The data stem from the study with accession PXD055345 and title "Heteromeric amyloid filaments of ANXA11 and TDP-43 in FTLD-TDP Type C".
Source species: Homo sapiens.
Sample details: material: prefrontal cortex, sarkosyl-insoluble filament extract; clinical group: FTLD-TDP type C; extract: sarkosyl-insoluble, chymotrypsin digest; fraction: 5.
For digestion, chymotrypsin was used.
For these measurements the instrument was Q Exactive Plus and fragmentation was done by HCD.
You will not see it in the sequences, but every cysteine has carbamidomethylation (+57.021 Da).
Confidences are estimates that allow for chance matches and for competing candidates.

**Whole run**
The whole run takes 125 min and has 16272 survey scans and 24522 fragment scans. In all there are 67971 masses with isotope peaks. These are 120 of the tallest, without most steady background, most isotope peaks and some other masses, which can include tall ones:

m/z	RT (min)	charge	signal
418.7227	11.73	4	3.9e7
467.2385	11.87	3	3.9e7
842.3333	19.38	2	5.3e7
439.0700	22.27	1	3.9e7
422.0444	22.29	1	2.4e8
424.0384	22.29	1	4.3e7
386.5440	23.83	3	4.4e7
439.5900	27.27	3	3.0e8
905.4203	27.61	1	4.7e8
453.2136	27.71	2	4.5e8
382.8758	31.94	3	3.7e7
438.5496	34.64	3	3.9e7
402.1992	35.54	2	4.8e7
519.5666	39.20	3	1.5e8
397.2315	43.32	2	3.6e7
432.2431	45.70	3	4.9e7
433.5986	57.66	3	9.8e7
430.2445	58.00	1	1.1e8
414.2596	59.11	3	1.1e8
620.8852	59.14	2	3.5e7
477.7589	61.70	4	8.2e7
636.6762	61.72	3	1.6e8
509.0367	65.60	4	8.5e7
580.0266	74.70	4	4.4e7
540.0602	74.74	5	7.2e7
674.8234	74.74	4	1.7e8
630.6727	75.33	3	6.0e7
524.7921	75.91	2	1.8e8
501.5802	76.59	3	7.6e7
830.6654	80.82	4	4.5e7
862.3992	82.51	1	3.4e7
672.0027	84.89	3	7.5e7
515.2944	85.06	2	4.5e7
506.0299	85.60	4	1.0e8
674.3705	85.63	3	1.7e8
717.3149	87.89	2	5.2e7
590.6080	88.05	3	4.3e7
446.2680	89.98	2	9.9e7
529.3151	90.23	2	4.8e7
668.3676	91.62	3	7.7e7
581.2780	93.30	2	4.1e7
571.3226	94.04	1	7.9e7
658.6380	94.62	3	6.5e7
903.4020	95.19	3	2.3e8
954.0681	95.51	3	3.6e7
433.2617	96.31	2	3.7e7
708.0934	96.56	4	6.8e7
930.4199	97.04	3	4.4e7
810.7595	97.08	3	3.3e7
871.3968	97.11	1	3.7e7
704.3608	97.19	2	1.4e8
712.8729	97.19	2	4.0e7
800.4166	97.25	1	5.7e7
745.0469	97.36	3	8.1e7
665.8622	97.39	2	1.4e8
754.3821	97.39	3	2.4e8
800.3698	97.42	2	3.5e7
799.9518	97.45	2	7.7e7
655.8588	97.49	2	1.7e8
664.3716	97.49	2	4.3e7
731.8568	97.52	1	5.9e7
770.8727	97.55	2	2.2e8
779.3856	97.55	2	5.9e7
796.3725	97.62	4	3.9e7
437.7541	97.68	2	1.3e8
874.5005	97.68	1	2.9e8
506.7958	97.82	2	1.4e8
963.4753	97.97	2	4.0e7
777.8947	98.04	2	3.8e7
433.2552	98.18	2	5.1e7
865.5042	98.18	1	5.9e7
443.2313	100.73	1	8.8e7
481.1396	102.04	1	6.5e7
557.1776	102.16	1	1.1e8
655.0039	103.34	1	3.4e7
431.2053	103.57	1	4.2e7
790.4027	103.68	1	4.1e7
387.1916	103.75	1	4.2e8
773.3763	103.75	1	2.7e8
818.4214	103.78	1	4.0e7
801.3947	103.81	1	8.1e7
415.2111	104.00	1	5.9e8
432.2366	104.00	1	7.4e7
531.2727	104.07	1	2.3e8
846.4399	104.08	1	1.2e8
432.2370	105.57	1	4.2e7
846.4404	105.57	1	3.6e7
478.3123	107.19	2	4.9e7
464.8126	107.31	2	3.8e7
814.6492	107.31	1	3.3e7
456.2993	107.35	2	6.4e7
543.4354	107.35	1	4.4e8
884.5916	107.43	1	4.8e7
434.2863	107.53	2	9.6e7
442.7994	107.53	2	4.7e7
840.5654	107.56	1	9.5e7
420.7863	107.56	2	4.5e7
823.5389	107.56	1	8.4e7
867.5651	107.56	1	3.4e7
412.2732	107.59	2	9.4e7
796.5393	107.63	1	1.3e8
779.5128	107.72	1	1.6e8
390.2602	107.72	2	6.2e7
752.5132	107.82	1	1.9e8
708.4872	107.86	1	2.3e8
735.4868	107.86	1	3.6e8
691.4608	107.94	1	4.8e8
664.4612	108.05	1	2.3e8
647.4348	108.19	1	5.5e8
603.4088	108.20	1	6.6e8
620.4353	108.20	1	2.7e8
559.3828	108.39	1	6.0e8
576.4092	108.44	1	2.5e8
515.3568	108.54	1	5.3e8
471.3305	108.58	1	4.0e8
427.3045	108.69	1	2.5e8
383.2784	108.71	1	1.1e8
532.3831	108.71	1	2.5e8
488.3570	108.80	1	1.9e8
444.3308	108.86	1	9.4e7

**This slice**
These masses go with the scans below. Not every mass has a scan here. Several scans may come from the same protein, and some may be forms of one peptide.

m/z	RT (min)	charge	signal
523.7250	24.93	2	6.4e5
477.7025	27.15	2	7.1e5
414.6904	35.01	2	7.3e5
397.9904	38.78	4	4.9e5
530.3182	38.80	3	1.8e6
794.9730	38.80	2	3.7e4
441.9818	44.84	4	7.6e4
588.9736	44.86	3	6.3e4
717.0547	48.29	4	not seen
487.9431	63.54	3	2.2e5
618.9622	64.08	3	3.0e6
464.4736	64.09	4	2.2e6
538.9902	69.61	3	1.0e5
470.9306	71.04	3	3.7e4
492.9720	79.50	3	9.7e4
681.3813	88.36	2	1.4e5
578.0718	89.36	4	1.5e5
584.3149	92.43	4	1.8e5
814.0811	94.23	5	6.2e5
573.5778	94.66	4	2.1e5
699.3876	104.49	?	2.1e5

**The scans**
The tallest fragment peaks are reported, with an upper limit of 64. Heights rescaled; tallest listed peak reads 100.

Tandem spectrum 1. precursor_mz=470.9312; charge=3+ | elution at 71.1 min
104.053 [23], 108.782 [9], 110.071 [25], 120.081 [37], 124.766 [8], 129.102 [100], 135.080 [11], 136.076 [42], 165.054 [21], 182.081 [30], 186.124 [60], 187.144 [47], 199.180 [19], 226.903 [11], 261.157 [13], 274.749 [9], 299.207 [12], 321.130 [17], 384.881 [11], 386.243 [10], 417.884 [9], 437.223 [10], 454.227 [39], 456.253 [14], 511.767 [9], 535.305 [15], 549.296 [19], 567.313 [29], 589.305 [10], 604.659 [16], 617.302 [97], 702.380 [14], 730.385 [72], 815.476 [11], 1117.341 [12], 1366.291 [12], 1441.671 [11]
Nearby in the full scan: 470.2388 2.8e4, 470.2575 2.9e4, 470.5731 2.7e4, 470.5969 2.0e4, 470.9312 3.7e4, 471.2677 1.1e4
Candidates:
#1 YRAPEIIIGKSY at M+1 [highly likely]
Protein: Serine/threonine-protein kinase PRP4 homolog (PRP4K, Q13523)
Peak labels: 136.076 imm Y | 182.081 y1 | 299.207 internal IGK | 454.227 y4 | 549.296 y5-H2O | 567.313 y5 | 589.305 a5 | 617.302 b5 | 730.385 b6

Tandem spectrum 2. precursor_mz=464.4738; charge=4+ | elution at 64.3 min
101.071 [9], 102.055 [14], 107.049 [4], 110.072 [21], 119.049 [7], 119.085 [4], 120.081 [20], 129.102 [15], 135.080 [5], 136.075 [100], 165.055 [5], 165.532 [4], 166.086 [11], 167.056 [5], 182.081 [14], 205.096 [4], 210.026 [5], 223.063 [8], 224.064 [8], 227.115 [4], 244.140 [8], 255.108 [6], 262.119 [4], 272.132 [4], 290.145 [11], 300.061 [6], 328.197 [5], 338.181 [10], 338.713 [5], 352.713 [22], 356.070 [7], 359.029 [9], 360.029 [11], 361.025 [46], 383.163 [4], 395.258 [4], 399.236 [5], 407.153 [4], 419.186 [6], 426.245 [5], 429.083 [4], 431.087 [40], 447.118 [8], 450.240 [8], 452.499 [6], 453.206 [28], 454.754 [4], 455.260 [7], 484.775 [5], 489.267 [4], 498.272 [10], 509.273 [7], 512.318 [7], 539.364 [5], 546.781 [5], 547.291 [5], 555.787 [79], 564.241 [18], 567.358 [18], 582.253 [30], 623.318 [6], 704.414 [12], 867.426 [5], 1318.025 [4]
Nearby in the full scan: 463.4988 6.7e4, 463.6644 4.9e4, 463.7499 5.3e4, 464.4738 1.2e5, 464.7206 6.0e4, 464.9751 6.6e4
Candidates:
#1 SRPIIHFGSDYEDRY [almost certain]
Protein: Major prion protein (PRNP, P04156)
Peak labels: 102.055 imm E | 110.072 imm H | 120.081 imm F | 136.075 imm Y | 182.081 y1 | 205.096 internal FG | 227.115 b2-NH3 | 244.140 b2 | 272.132 internal DR | 338.181 y2 | 352.713 b6^2+ | 407.153 internal FGSD | 426.245 b7^2+ | 453.206 y3 | 454.754 b8^2+ | 489.267 b9-H2O^2+ | 498.272 b9^2+ | 539.364 a5 | 546.781 b10-H2O^2+ | 555.787 b10^2+ | 564.241 y4-H2O | 567.358 b5 | 582.253 y4 | 704.414 b6

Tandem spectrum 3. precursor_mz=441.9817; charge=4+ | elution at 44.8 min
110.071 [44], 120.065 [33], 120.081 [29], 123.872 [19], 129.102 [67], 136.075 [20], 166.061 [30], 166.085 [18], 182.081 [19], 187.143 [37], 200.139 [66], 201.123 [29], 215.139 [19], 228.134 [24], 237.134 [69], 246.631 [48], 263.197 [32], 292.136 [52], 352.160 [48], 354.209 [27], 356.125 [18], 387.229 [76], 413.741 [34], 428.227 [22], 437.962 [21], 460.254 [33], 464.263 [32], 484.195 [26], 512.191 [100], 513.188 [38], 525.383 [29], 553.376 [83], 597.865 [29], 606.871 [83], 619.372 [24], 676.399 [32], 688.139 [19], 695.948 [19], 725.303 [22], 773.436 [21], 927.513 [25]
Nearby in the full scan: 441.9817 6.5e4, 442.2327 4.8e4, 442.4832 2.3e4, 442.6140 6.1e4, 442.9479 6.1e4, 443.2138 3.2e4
Candidates:
#1 VHDCVNITIKQHTVT [almost certain]
Protein: Major prion protein (PRNP, P04156)
Peak labels: 110.071 imm H | 120.065 y1 | 201.123 y2-H2O | 237.134 b2 | 352.160 b3 | 413.741 y7^2+ | 464.263 y8^2+ | 484.195 a4 | 512.191 b4 | 725.303 b6

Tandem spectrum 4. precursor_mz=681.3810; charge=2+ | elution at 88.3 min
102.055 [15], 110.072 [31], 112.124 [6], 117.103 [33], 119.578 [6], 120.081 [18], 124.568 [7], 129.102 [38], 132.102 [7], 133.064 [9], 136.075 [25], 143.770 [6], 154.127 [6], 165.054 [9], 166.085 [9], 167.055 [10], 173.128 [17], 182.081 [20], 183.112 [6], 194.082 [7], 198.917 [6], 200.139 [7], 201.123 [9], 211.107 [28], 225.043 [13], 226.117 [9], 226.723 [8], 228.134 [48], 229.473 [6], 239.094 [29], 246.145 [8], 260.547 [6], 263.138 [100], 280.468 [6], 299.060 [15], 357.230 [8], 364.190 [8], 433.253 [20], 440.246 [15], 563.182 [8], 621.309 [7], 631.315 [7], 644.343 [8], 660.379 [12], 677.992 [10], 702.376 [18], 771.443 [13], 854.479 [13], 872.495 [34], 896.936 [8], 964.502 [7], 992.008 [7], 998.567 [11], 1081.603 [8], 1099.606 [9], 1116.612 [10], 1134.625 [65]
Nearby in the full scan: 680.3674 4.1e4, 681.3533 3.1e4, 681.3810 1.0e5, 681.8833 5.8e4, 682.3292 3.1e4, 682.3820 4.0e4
Candidates:
#1 VQPVVHPQLTPF [highly likely]
Protein: ERI1 exoribonuclease 3 (ERI3, O43414)
Peak labels: 110.072 imm H | 120.081 imm F | 166.085 y1 | 200.139 a2 | 211.107 b2-NH3 | 226.117 internal QP | 228.134 b2 | 263.138 y2 | 364.190 y3 | 433.253 internal PVVH | 440.246 internal PQLT | 660.379 b6 | 702.376 y6 | 998.567 b9 | 1081.603 b10-H2O | 1099.606 b10 | 1116.612 y10-H2O | 1134.625 y10

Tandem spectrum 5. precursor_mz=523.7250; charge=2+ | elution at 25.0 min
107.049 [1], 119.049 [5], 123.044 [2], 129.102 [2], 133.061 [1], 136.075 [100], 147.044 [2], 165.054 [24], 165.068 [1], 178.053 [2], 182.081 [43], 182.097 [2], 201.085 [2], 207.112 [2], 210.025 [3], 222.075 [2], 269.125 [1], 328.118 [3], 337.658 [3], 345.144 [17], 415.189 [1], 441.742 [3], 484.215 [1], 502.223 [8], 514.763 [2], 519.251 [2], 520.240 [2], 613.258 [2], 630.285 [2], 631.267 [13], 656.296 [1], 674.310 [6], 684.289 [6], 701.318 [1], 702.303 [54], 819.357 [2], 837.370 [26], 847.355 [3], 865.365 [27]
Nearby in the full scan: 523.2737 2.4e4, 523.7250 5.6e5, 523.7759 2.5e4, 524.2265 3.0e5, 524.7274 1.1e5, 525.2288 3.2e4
Candidates:
#1 ERESQ(+0.98)AYY [almost certain]
Protein: Major prion protein (PRNP, P04156)
Peak labels: 136.075 imm Y | 182.081 y1 | 201.085 internal Q(+0.98)A | 269.125 b2-NH3 | 345.144 y2 | 415.189 b3 | 484.215 b4-H2O | 502.223 b4 | 613.258 b5-H2O | 631.267 b5 | 674.310 a6 | 684.289 b6-H2O | 702.303 b6 | 837.370 a7 | 847.355 b7-H2O | 865.365 b7

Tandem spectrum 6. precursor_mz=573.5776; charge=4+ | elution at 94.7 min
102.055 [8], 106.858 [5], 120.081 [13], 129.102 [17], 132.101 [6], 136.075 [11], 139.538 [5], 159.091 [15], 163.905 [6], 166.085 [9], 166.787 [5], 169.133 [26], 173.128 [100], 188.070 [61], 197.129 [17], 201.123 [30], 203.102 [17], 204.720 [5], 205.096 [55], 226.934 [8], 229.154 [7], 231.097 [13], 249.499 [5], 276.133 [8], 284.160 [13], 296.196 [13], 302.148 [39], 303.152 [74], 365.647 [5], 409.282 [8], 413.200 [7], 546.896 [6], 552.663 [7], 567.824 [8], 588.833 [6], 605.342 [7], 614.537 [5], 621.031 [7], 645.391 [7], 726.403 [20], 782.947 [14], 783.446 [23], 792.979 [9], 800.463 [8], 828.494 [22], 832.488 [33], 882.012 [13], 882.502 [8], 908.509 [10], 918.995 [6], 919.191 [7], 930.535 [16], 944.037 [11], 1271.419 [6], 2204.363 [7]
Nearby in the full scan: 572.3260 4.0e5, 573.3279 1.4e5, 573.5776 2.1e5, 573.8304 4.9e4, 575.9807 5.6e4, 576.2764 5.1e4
Candidates:
#1 SLTEPVVILEGHSKRVGIVAW at M+1 [highly likely]
Protein: Coronin-1C (CORO1C, Q9ULV4)
Peak labels: 102.055 imm E | 159.091 imm W | 169.133 internal PV-CO | 173.128 a2 | 197.129 internal PV | 201.123 b2 | 203.102 internal TE-CO | 205.096 y1 | 231.097 internal TE | 276.133 y2 | 284.160 b3-H2O | 296.196 internal PVV | 409.282 internal PVVI | 413.200 b4-H2O | 567.824 y10-H2O^2+ | 605.342 y11^2+ | 726.403 b7 | 782.947 y14^2+ | 783.446 y7-NH3 | 800.463 y7 | 832.488 y15^2+ | 882.012 y16^2+ | 930.535 y17^2+

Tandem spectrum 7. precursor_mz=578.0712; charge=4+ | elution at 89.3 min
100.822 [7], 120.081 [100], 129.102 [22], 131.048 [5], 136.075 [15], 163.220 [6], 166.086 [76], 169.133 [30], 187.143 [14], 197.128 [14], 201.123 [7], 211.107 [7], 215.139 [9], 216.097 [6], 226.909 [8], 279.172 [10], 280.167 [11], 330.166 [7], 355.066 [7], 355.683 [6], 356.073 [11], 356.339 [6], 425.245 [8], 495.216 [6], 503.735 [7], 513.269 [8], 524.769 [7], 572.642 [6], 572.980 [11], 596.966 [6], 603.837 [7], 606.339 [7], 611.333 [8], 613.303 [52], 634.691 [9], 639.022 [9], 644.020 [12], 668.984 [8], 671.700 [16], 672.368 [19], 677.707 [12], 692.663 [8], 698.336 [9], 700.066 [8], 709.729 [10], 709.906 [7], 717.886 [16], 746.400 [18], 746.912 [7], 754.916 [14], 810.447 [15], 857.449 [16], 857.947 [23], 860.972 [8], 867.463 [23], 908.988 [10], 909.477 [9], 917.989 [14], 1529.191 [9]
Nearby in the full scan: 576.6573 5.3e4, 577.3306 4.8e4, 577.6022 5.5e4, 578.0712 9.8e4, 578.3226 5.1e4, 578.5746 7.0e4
Candidates:
#1 GRVGQDPVLRQVEGKNPVTIF [almost certain]
Protein: Single-stranded DNA-binding protein, mitochondrial (SSBP1, Q04837)
Peak labels: 120.081 imm F | 166.086 y1 | 169.133 internal PV-CO | 187.143 internal TI-CO | 197.128 internal PV | 201.123 internal VT | 215.139 internal TI | 279.172 y2 | 355.683 b7^2+ | 603.837 b11^2+ | 613.303 b6 | 644.020 b18^3+ | 672.368 y6-H2O | 677.707 b19^3+ | 717.886 b13^2+ | 746.400 b14^2+ | 810.447 b15^2+ | 867.463 b16^2+

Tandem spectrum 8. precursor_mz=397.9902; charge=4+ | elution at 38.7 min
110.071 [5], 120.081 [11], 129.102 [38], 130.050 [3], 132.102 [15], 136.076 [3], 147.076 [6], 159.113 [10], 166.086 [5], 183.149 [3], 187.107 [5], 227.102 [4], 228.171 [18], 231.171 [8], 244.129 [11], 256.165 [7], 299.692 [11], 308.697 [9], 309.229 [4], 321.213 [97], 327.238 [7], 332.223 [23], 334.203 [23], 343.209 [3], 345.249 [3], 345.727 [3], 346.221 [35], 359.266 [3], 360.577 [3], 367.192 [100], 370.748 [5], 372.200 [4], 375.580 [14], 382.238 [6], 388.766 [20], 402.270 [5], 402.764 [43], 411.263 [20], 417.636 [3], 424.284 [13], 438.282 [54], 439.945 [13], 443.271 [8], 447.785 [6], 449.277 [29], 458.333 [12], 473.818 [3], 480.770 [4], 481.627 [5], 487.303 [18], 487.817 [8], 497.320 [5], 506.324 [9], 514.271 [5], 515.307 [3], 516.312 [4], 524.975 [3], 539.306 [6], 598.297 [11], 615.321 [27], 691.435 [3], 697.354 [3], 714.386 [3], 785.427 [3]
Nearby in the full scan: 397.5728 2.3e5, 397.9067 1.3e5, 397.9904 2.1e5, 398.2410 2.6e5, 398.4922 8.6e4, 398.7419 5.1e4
Candidates:
#1 RPRAPIIAVTRNPQ [almost certain]
Protein: Pyruvate kinase PKM (PKM, P14618)
Peak labels: 130.050 y1-NH3 | 147.076 y1 | 227.102 y2-NH3 | 244.129 y2 | 346.221 b6^2+ | 372.200 internal TRN | 402.764 b7^2+ | 411.263 b11^3+ | 438.282 b8^2+ | 449.277 b12^3+ | 481.627 b13^3+ | 487.817 b9^2+ | 514.271 y4 | 598.297 y5-NH3 | 615.321 y5 | 691.435 b6 | 714.386 y6 | 785.427 y7

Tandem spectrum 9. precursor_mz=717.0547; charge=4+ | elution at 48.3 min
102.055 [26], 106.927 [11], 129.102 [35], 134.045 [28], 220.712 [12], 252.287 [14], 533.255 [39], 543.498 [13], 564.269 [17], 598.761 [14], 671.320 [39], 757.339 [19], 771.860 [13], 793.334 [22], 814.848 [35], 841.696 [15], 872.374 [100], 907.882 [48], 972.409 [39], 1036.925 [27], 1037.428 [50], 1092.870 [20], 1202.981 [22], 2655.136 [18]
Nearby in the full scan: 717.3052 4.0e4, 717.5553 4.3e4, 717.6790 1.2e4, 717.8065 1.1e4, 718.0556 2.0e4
Candidates:
#1 ERLERENAEVDGDDDAEEMEAKAED [highly likely]
Protein: Eukaryotic translation initiation factor 2 subunit 1 (EIF2S1, P05198)
Peak labels: 102.055 a1 | 134.045 y1 | 533.255 y5 | 564.269 b9^2+ | 671.320 b11^2+ | 757.339 b13^2+ | 793.334 y7 | 814.848 b14^2+ | 872.374 b15^2+ | 907.882 b16^2+ | 972.409 b17^2+ | 1036.925 b18^2+ | 1037.428 b18^2+ isotope

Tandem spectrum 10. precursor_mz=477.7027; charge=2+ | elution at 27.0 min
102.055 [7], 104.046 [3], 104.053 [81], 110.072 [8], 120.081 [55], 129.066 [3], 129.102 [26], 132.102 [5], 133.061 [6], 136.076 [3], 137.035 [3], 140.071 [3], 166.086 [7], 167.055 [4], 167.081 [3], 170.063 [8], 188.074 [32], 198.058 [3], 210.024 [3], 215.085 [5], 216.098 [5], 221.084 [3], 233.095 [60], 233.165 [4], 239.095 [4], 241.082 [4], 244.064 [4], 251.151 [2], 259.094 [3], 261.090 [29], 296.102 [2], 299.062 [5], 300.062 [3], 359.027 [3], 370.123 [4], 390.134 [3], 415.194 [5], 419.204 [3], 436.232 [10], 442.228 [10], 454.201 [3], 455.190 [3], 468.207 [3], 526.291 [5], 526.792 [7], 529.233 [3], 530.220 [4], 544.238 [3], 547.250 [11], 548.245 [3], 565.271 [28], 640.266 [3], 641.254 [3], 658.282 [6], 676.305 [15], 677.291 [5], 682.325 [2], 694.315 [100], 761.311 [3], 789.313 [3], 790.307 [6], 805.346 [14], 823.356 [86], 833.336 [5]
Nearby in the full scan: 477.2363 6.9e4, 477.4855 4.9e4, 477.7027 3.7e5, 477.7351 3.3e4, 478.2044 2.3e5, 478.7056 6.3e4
Candidates:
#1 MEEERNF [highly likely]
Protein: Heat shock 70 kDa protein 4 (HSPA4, P34932)
Peak labels: 102.055 imm E | 104.053 imm M | 120.081 imm F | 166.086 y1 | 233.095 a2 | 241.082 internal EE-H2O | 259.094 internal EE | 261.090 b2 | 390.134 b3 | 415.194 internal EER | 419.204 y3-NH3 | 436.232 y3 | 529.233 internal EERN | 544.238 internal EEER | 548.245 y4-NH3 | 565.271 y4 | 676.305 y5-H2O | 677.291 y5-NH3 | 694.315 y5 | 789.313 b6 | 805.346 y6-H2O | 823.356 y6

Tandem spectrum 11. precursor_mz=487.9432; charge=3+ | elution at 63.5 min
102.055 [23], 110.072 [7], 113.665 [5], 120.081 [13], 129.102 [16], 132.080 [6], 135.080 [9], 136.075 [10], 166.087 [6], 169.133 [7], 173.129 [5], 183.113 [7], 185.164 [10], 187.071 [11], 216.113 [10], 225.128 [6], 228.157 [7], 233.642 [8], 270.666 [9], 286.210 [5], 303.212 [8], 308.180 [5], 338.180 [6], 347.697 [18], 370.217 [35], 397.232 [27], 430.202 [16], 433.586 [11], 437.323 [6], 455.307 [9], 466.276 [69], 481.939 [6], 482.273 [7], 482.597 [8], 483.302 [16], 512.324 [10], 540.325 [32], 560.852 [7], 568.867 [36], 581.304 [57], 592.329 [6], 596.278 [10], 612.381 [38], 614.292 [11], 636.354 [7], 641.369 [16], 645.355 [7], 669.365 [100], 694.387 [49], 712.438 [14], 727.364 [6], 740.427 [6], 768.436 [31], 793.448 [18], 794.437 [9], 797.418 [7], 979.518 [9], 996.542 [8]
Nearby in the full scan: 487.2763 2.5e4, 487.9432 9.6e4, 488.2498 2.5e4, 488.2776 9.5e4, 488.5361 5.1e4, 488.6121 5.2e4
Candidates:
#1 RVNIGEVLDKRY [almost certain]
Protein: Serine/threonine-protein kinase PRP4 homolog (PRP4K, Q13523)
Peak labels: 102.055 imm E | 120.081 b2-NH3^2+ | 136.075 imm Y | 187.071 internal GE | 225.128 y3-NH3^2+ | 233.642 y3^2+ | 270.666 b5^2+ | 338.180 y2 | 347.697 y5^2+ | 370.217 b3 | 397.232 y6^2+ | 455.307 a4 | 466.276 y3 | 481.939 p-H2O^3+ | 482.273 p-NH3^3+ | 483.302 b4 | 540.325 b5 | 581.304 y4 | 641.369 a6 | 669.365 b6 | 694.387 y5 | 768.436 b7 | 793.448 y6 | 979.518 y8 | 996.542 b9

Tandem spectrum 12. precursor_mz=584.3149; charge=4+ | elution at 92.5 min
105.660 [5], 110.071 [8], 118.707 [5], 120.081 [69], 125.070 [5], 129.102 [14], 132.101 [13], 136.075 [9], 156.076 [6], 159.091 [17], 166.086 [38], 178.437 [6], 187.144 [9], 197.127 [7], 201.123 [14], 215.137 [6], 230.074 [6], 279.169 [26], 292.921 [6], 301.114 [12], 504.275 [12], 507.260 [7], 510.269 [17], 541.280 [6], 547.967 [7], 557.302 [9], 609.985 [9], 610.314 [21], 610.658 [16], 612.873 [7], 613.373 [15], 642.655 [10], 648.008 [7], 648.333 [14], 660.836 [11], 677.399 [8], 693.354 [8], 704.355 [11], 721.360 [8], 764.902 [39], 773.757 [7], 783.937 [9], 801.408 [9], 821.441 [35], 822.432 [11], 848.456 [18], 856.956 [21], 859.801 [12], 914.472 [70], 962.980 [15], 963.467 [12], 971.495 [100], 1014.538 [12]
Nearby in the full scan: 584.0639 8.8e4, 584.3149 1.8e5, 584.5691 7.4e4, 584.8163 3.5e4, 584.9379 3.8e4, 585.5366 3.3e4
Candidates:
#1 MDKNNVRRQATTIIADNIIF at M+1 [highly likely]
Protein: Single-stranded DNA-binding protein, mitochondrial (SSBP1, Q04837)
Peak labels: 120.081 imm F | 166.086 y1 | 187.144 internal TI-CO | 197.127 internal TI-H2O | 215.137 internal TI | 230.074 internal DN | 279.169 y2 | 301.114 internal ADN | 510.269 b13^3+ | 547.967 b14^3+ | 609.985 b16^3+ | 610.314 b16^3+ isotope | 648.008 b17^3+ | 764.902 b13^2+ | 821.441 b14^2+ | 848.456 b15-NH3^2+ | 856.956 b15^2+ | 914.472 b16^2+ | 962.980 b17-NH3^2+ | 971.495 b17^2+

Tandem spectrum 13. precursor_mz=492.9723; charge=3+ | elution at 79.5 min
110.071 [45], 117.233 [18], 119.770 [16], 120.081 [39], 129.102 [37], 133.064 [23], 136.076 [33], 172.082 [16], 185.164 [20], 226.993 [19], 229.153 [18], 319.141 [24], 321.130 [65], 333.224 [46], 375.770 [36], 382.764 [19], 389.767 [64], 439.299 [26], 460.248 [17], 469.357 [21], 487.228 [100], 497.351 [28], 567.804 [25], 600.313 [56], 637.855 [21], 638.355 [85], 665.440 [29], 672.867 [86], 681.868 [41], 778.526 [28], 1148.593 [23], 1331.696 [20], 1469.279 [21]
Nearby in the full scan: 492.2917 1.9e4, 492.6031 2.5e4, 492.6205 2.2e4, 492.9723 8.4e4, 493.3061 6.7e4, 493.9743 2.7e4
Candidates:
#1 RKVLPALVIPAHY [almost certain]
Protein: Protein FAM171A1 (FAM171A1, Q5VUB5)
Peak labels: 110.071 imm H | 136.076 imm Y | 319.141 y2 | 333.224 b6^2+ | 389.767 b7^2+ | 439.299 b8^2+ | 469.357 a4 | 487.228 y4 | 497.351 b4 | 600.313 y5 | 665.440 b6 | 778.526 b7

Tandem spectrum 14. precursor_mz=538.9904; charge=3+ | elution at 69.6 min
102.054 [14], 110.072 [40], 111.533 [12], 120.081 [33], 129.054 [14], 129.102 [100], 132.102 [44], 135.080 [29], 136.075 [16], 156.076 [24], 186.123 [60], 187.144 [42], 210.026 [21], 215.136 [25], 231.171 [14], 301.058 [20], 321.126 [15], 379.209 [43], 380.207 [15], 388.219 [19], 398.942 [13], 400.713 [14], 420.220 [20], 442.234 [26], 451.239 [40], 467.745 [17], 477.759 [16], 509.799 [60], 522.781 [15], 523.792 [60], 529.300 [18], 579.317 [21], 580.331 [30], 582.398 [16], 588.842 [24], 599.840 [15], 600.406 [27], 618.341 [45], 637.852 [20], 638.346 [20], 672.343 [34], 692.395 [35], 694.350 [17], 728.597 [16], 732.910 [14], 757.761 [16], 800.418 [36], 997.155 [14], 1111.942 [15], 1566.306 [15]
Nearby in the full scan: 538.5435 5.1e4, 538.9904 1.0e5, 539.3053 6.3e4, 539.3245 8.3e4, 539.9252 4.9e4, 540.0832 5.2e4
Candidates:
#1 TLRDEGKTIAIGKVL at M+1 [almost certain]
Protein: Eukaryotic peptide chain release factor GTP-binding subunit ERF3B (GSPT2, Q8IYD1) (or a close relative)
Peak labels: 102.054 imm E | 132.102 y1 | 186.123 b3^2+ | 187.144 a2 | 215.136 b2 | 231.171 y2 | 400.713 b7^2+ | 442.234 b8-H2O^2+ | 451.239 b8^2+ | 599.840 b11^2+ | 600.406 y6 | 672.343 b6 | 692.395 b13^2+ | 800.418 b7

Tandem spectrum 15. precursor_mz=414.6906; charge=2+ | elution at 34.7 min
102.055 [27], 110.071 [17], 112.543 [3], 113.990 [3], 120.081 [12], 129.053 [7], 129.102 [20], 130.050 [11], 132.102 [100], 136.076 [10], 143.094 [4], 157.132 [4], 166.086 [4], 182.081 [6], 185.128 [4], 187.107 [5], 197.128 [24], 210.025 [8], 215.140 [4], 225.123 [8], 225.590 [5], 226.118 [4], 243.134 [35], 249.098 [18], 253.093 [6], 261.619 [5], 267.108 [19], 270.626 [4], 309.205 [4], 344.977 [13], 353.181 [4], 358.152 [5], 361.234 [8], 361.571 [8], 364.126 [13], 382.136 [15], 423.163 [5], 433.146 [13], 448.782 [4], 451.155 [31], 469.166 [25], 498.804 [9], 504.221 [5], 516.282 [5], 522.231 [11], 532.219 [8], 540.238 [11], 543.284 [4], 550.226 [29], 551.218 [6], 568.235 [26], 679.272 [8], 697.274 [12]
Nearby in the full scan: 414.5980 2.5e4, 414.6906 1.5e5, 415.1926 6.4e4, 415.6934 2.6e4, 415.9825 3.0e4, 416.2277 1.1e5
Candidates:
#1 EHDSVEL [almost certain]
Protein: S-formylglutathione hydrolase (ESD, P10768)
Peak labels: 102.055 a1 | 110.071 imm H | 132.102 y1 | 187.107 internal SV | 243.134 y2-H2O | 249.098 b2-H2O | 253.093 internal HD | 267.108 b2 | 364.126 b3-H2O | 382.136 b3 | 451.155 b4-H2O | 469.166 b4 | 540.238 a5 | 550.226 b5-H2O | 568.235 b5 | 679.272 b6-H2O | 697.274 b6

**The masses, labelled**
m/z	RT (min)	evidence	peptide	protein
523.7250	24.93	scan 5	ERESQ(+0.98)AYY	PRNP
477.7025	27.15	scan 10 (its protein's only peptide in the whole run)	MEEERNF	HSPA4 (rests on one peptide)
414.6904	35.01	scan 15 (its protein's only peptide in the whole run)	EHDSVEL	ESD (rests on one peptide)
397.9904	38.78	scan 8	RPRAPIIAVTRNPQ	PKM
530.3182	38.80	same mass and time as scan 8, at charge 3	RPRAPIIAVTRNPQ	PKM
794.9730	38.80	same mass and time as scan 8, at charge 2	RPRAPIIAVTRNPQ	PKM
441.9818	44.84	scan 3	VHDCVNITIKQHTVT	PRNP
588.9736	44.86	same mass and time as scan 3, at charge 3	VHDCVNITIKQHTVT	PRNP
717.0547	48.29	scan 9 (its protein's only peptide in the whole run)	ERLERENAEVDGDDDAEEMEAKAED	EIF2S1 (rests on one peptide)
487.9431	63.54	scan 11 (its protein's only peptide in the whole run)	RVNIGEVLDKRY	PRP4K (rests on one peptide)
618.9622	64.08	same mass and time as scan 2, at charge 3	SRPIIHFGSDYEDRY	PRNP
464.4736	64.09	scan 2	SRPIIHFGSDYEDRY	PRNP
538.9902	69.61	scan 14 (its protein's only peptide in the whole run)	TLRDEGKTIAIGKVL at M+1	GSPT2 (or a close relative) (rests on one peptide)
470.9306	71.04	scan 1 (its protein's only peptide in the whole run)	YRAPEIIIGKSY at M+1	PRP4K (rests on one peptide)
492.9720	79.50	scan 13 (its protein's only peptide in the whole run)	RKVLPALVIPAHY	FAM171A1 (rests on one peptide)
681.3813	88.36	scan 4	VQPVVHPQLTPF	ERI3
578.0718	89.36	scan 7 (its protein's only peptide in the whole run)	GRVGQDPVLRQVEGKNPVTIF	SSBP1 (rests on one peptide)
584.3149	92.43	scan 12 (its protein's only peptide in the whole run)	MDKNNVRRQATTIIADNIIF at M+1	SSBP1 (rests on one peptide)
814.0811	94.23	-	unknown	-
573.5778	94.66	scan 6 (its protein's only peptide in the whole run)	SLTEPVVILEGHSKRVGIVAW at M+1	CORO1C (rests on one peptide)
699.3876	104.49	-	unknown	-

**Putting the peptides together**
- Scans 1 and 11: 2 peptides of Serine/threonine-protein kinase PRP4 homolog (PRP4K, Q13523). These scans cover residues 676-687 and 855-866 of its 1007 residues.
- Scans 2, 3 and 5: 3 peptides of Major prion protein (PRNP, P04156). These scans cover residues 135-149, 176-190 and 219-226 of its 253 residues.
- Scans 7 and 12: 2 peptides of Single-stranded DNA-binding protein, mitochondrial (SSBP1, Q04837). These scans cover residues 37-57 and 120-139 of its 148 residues.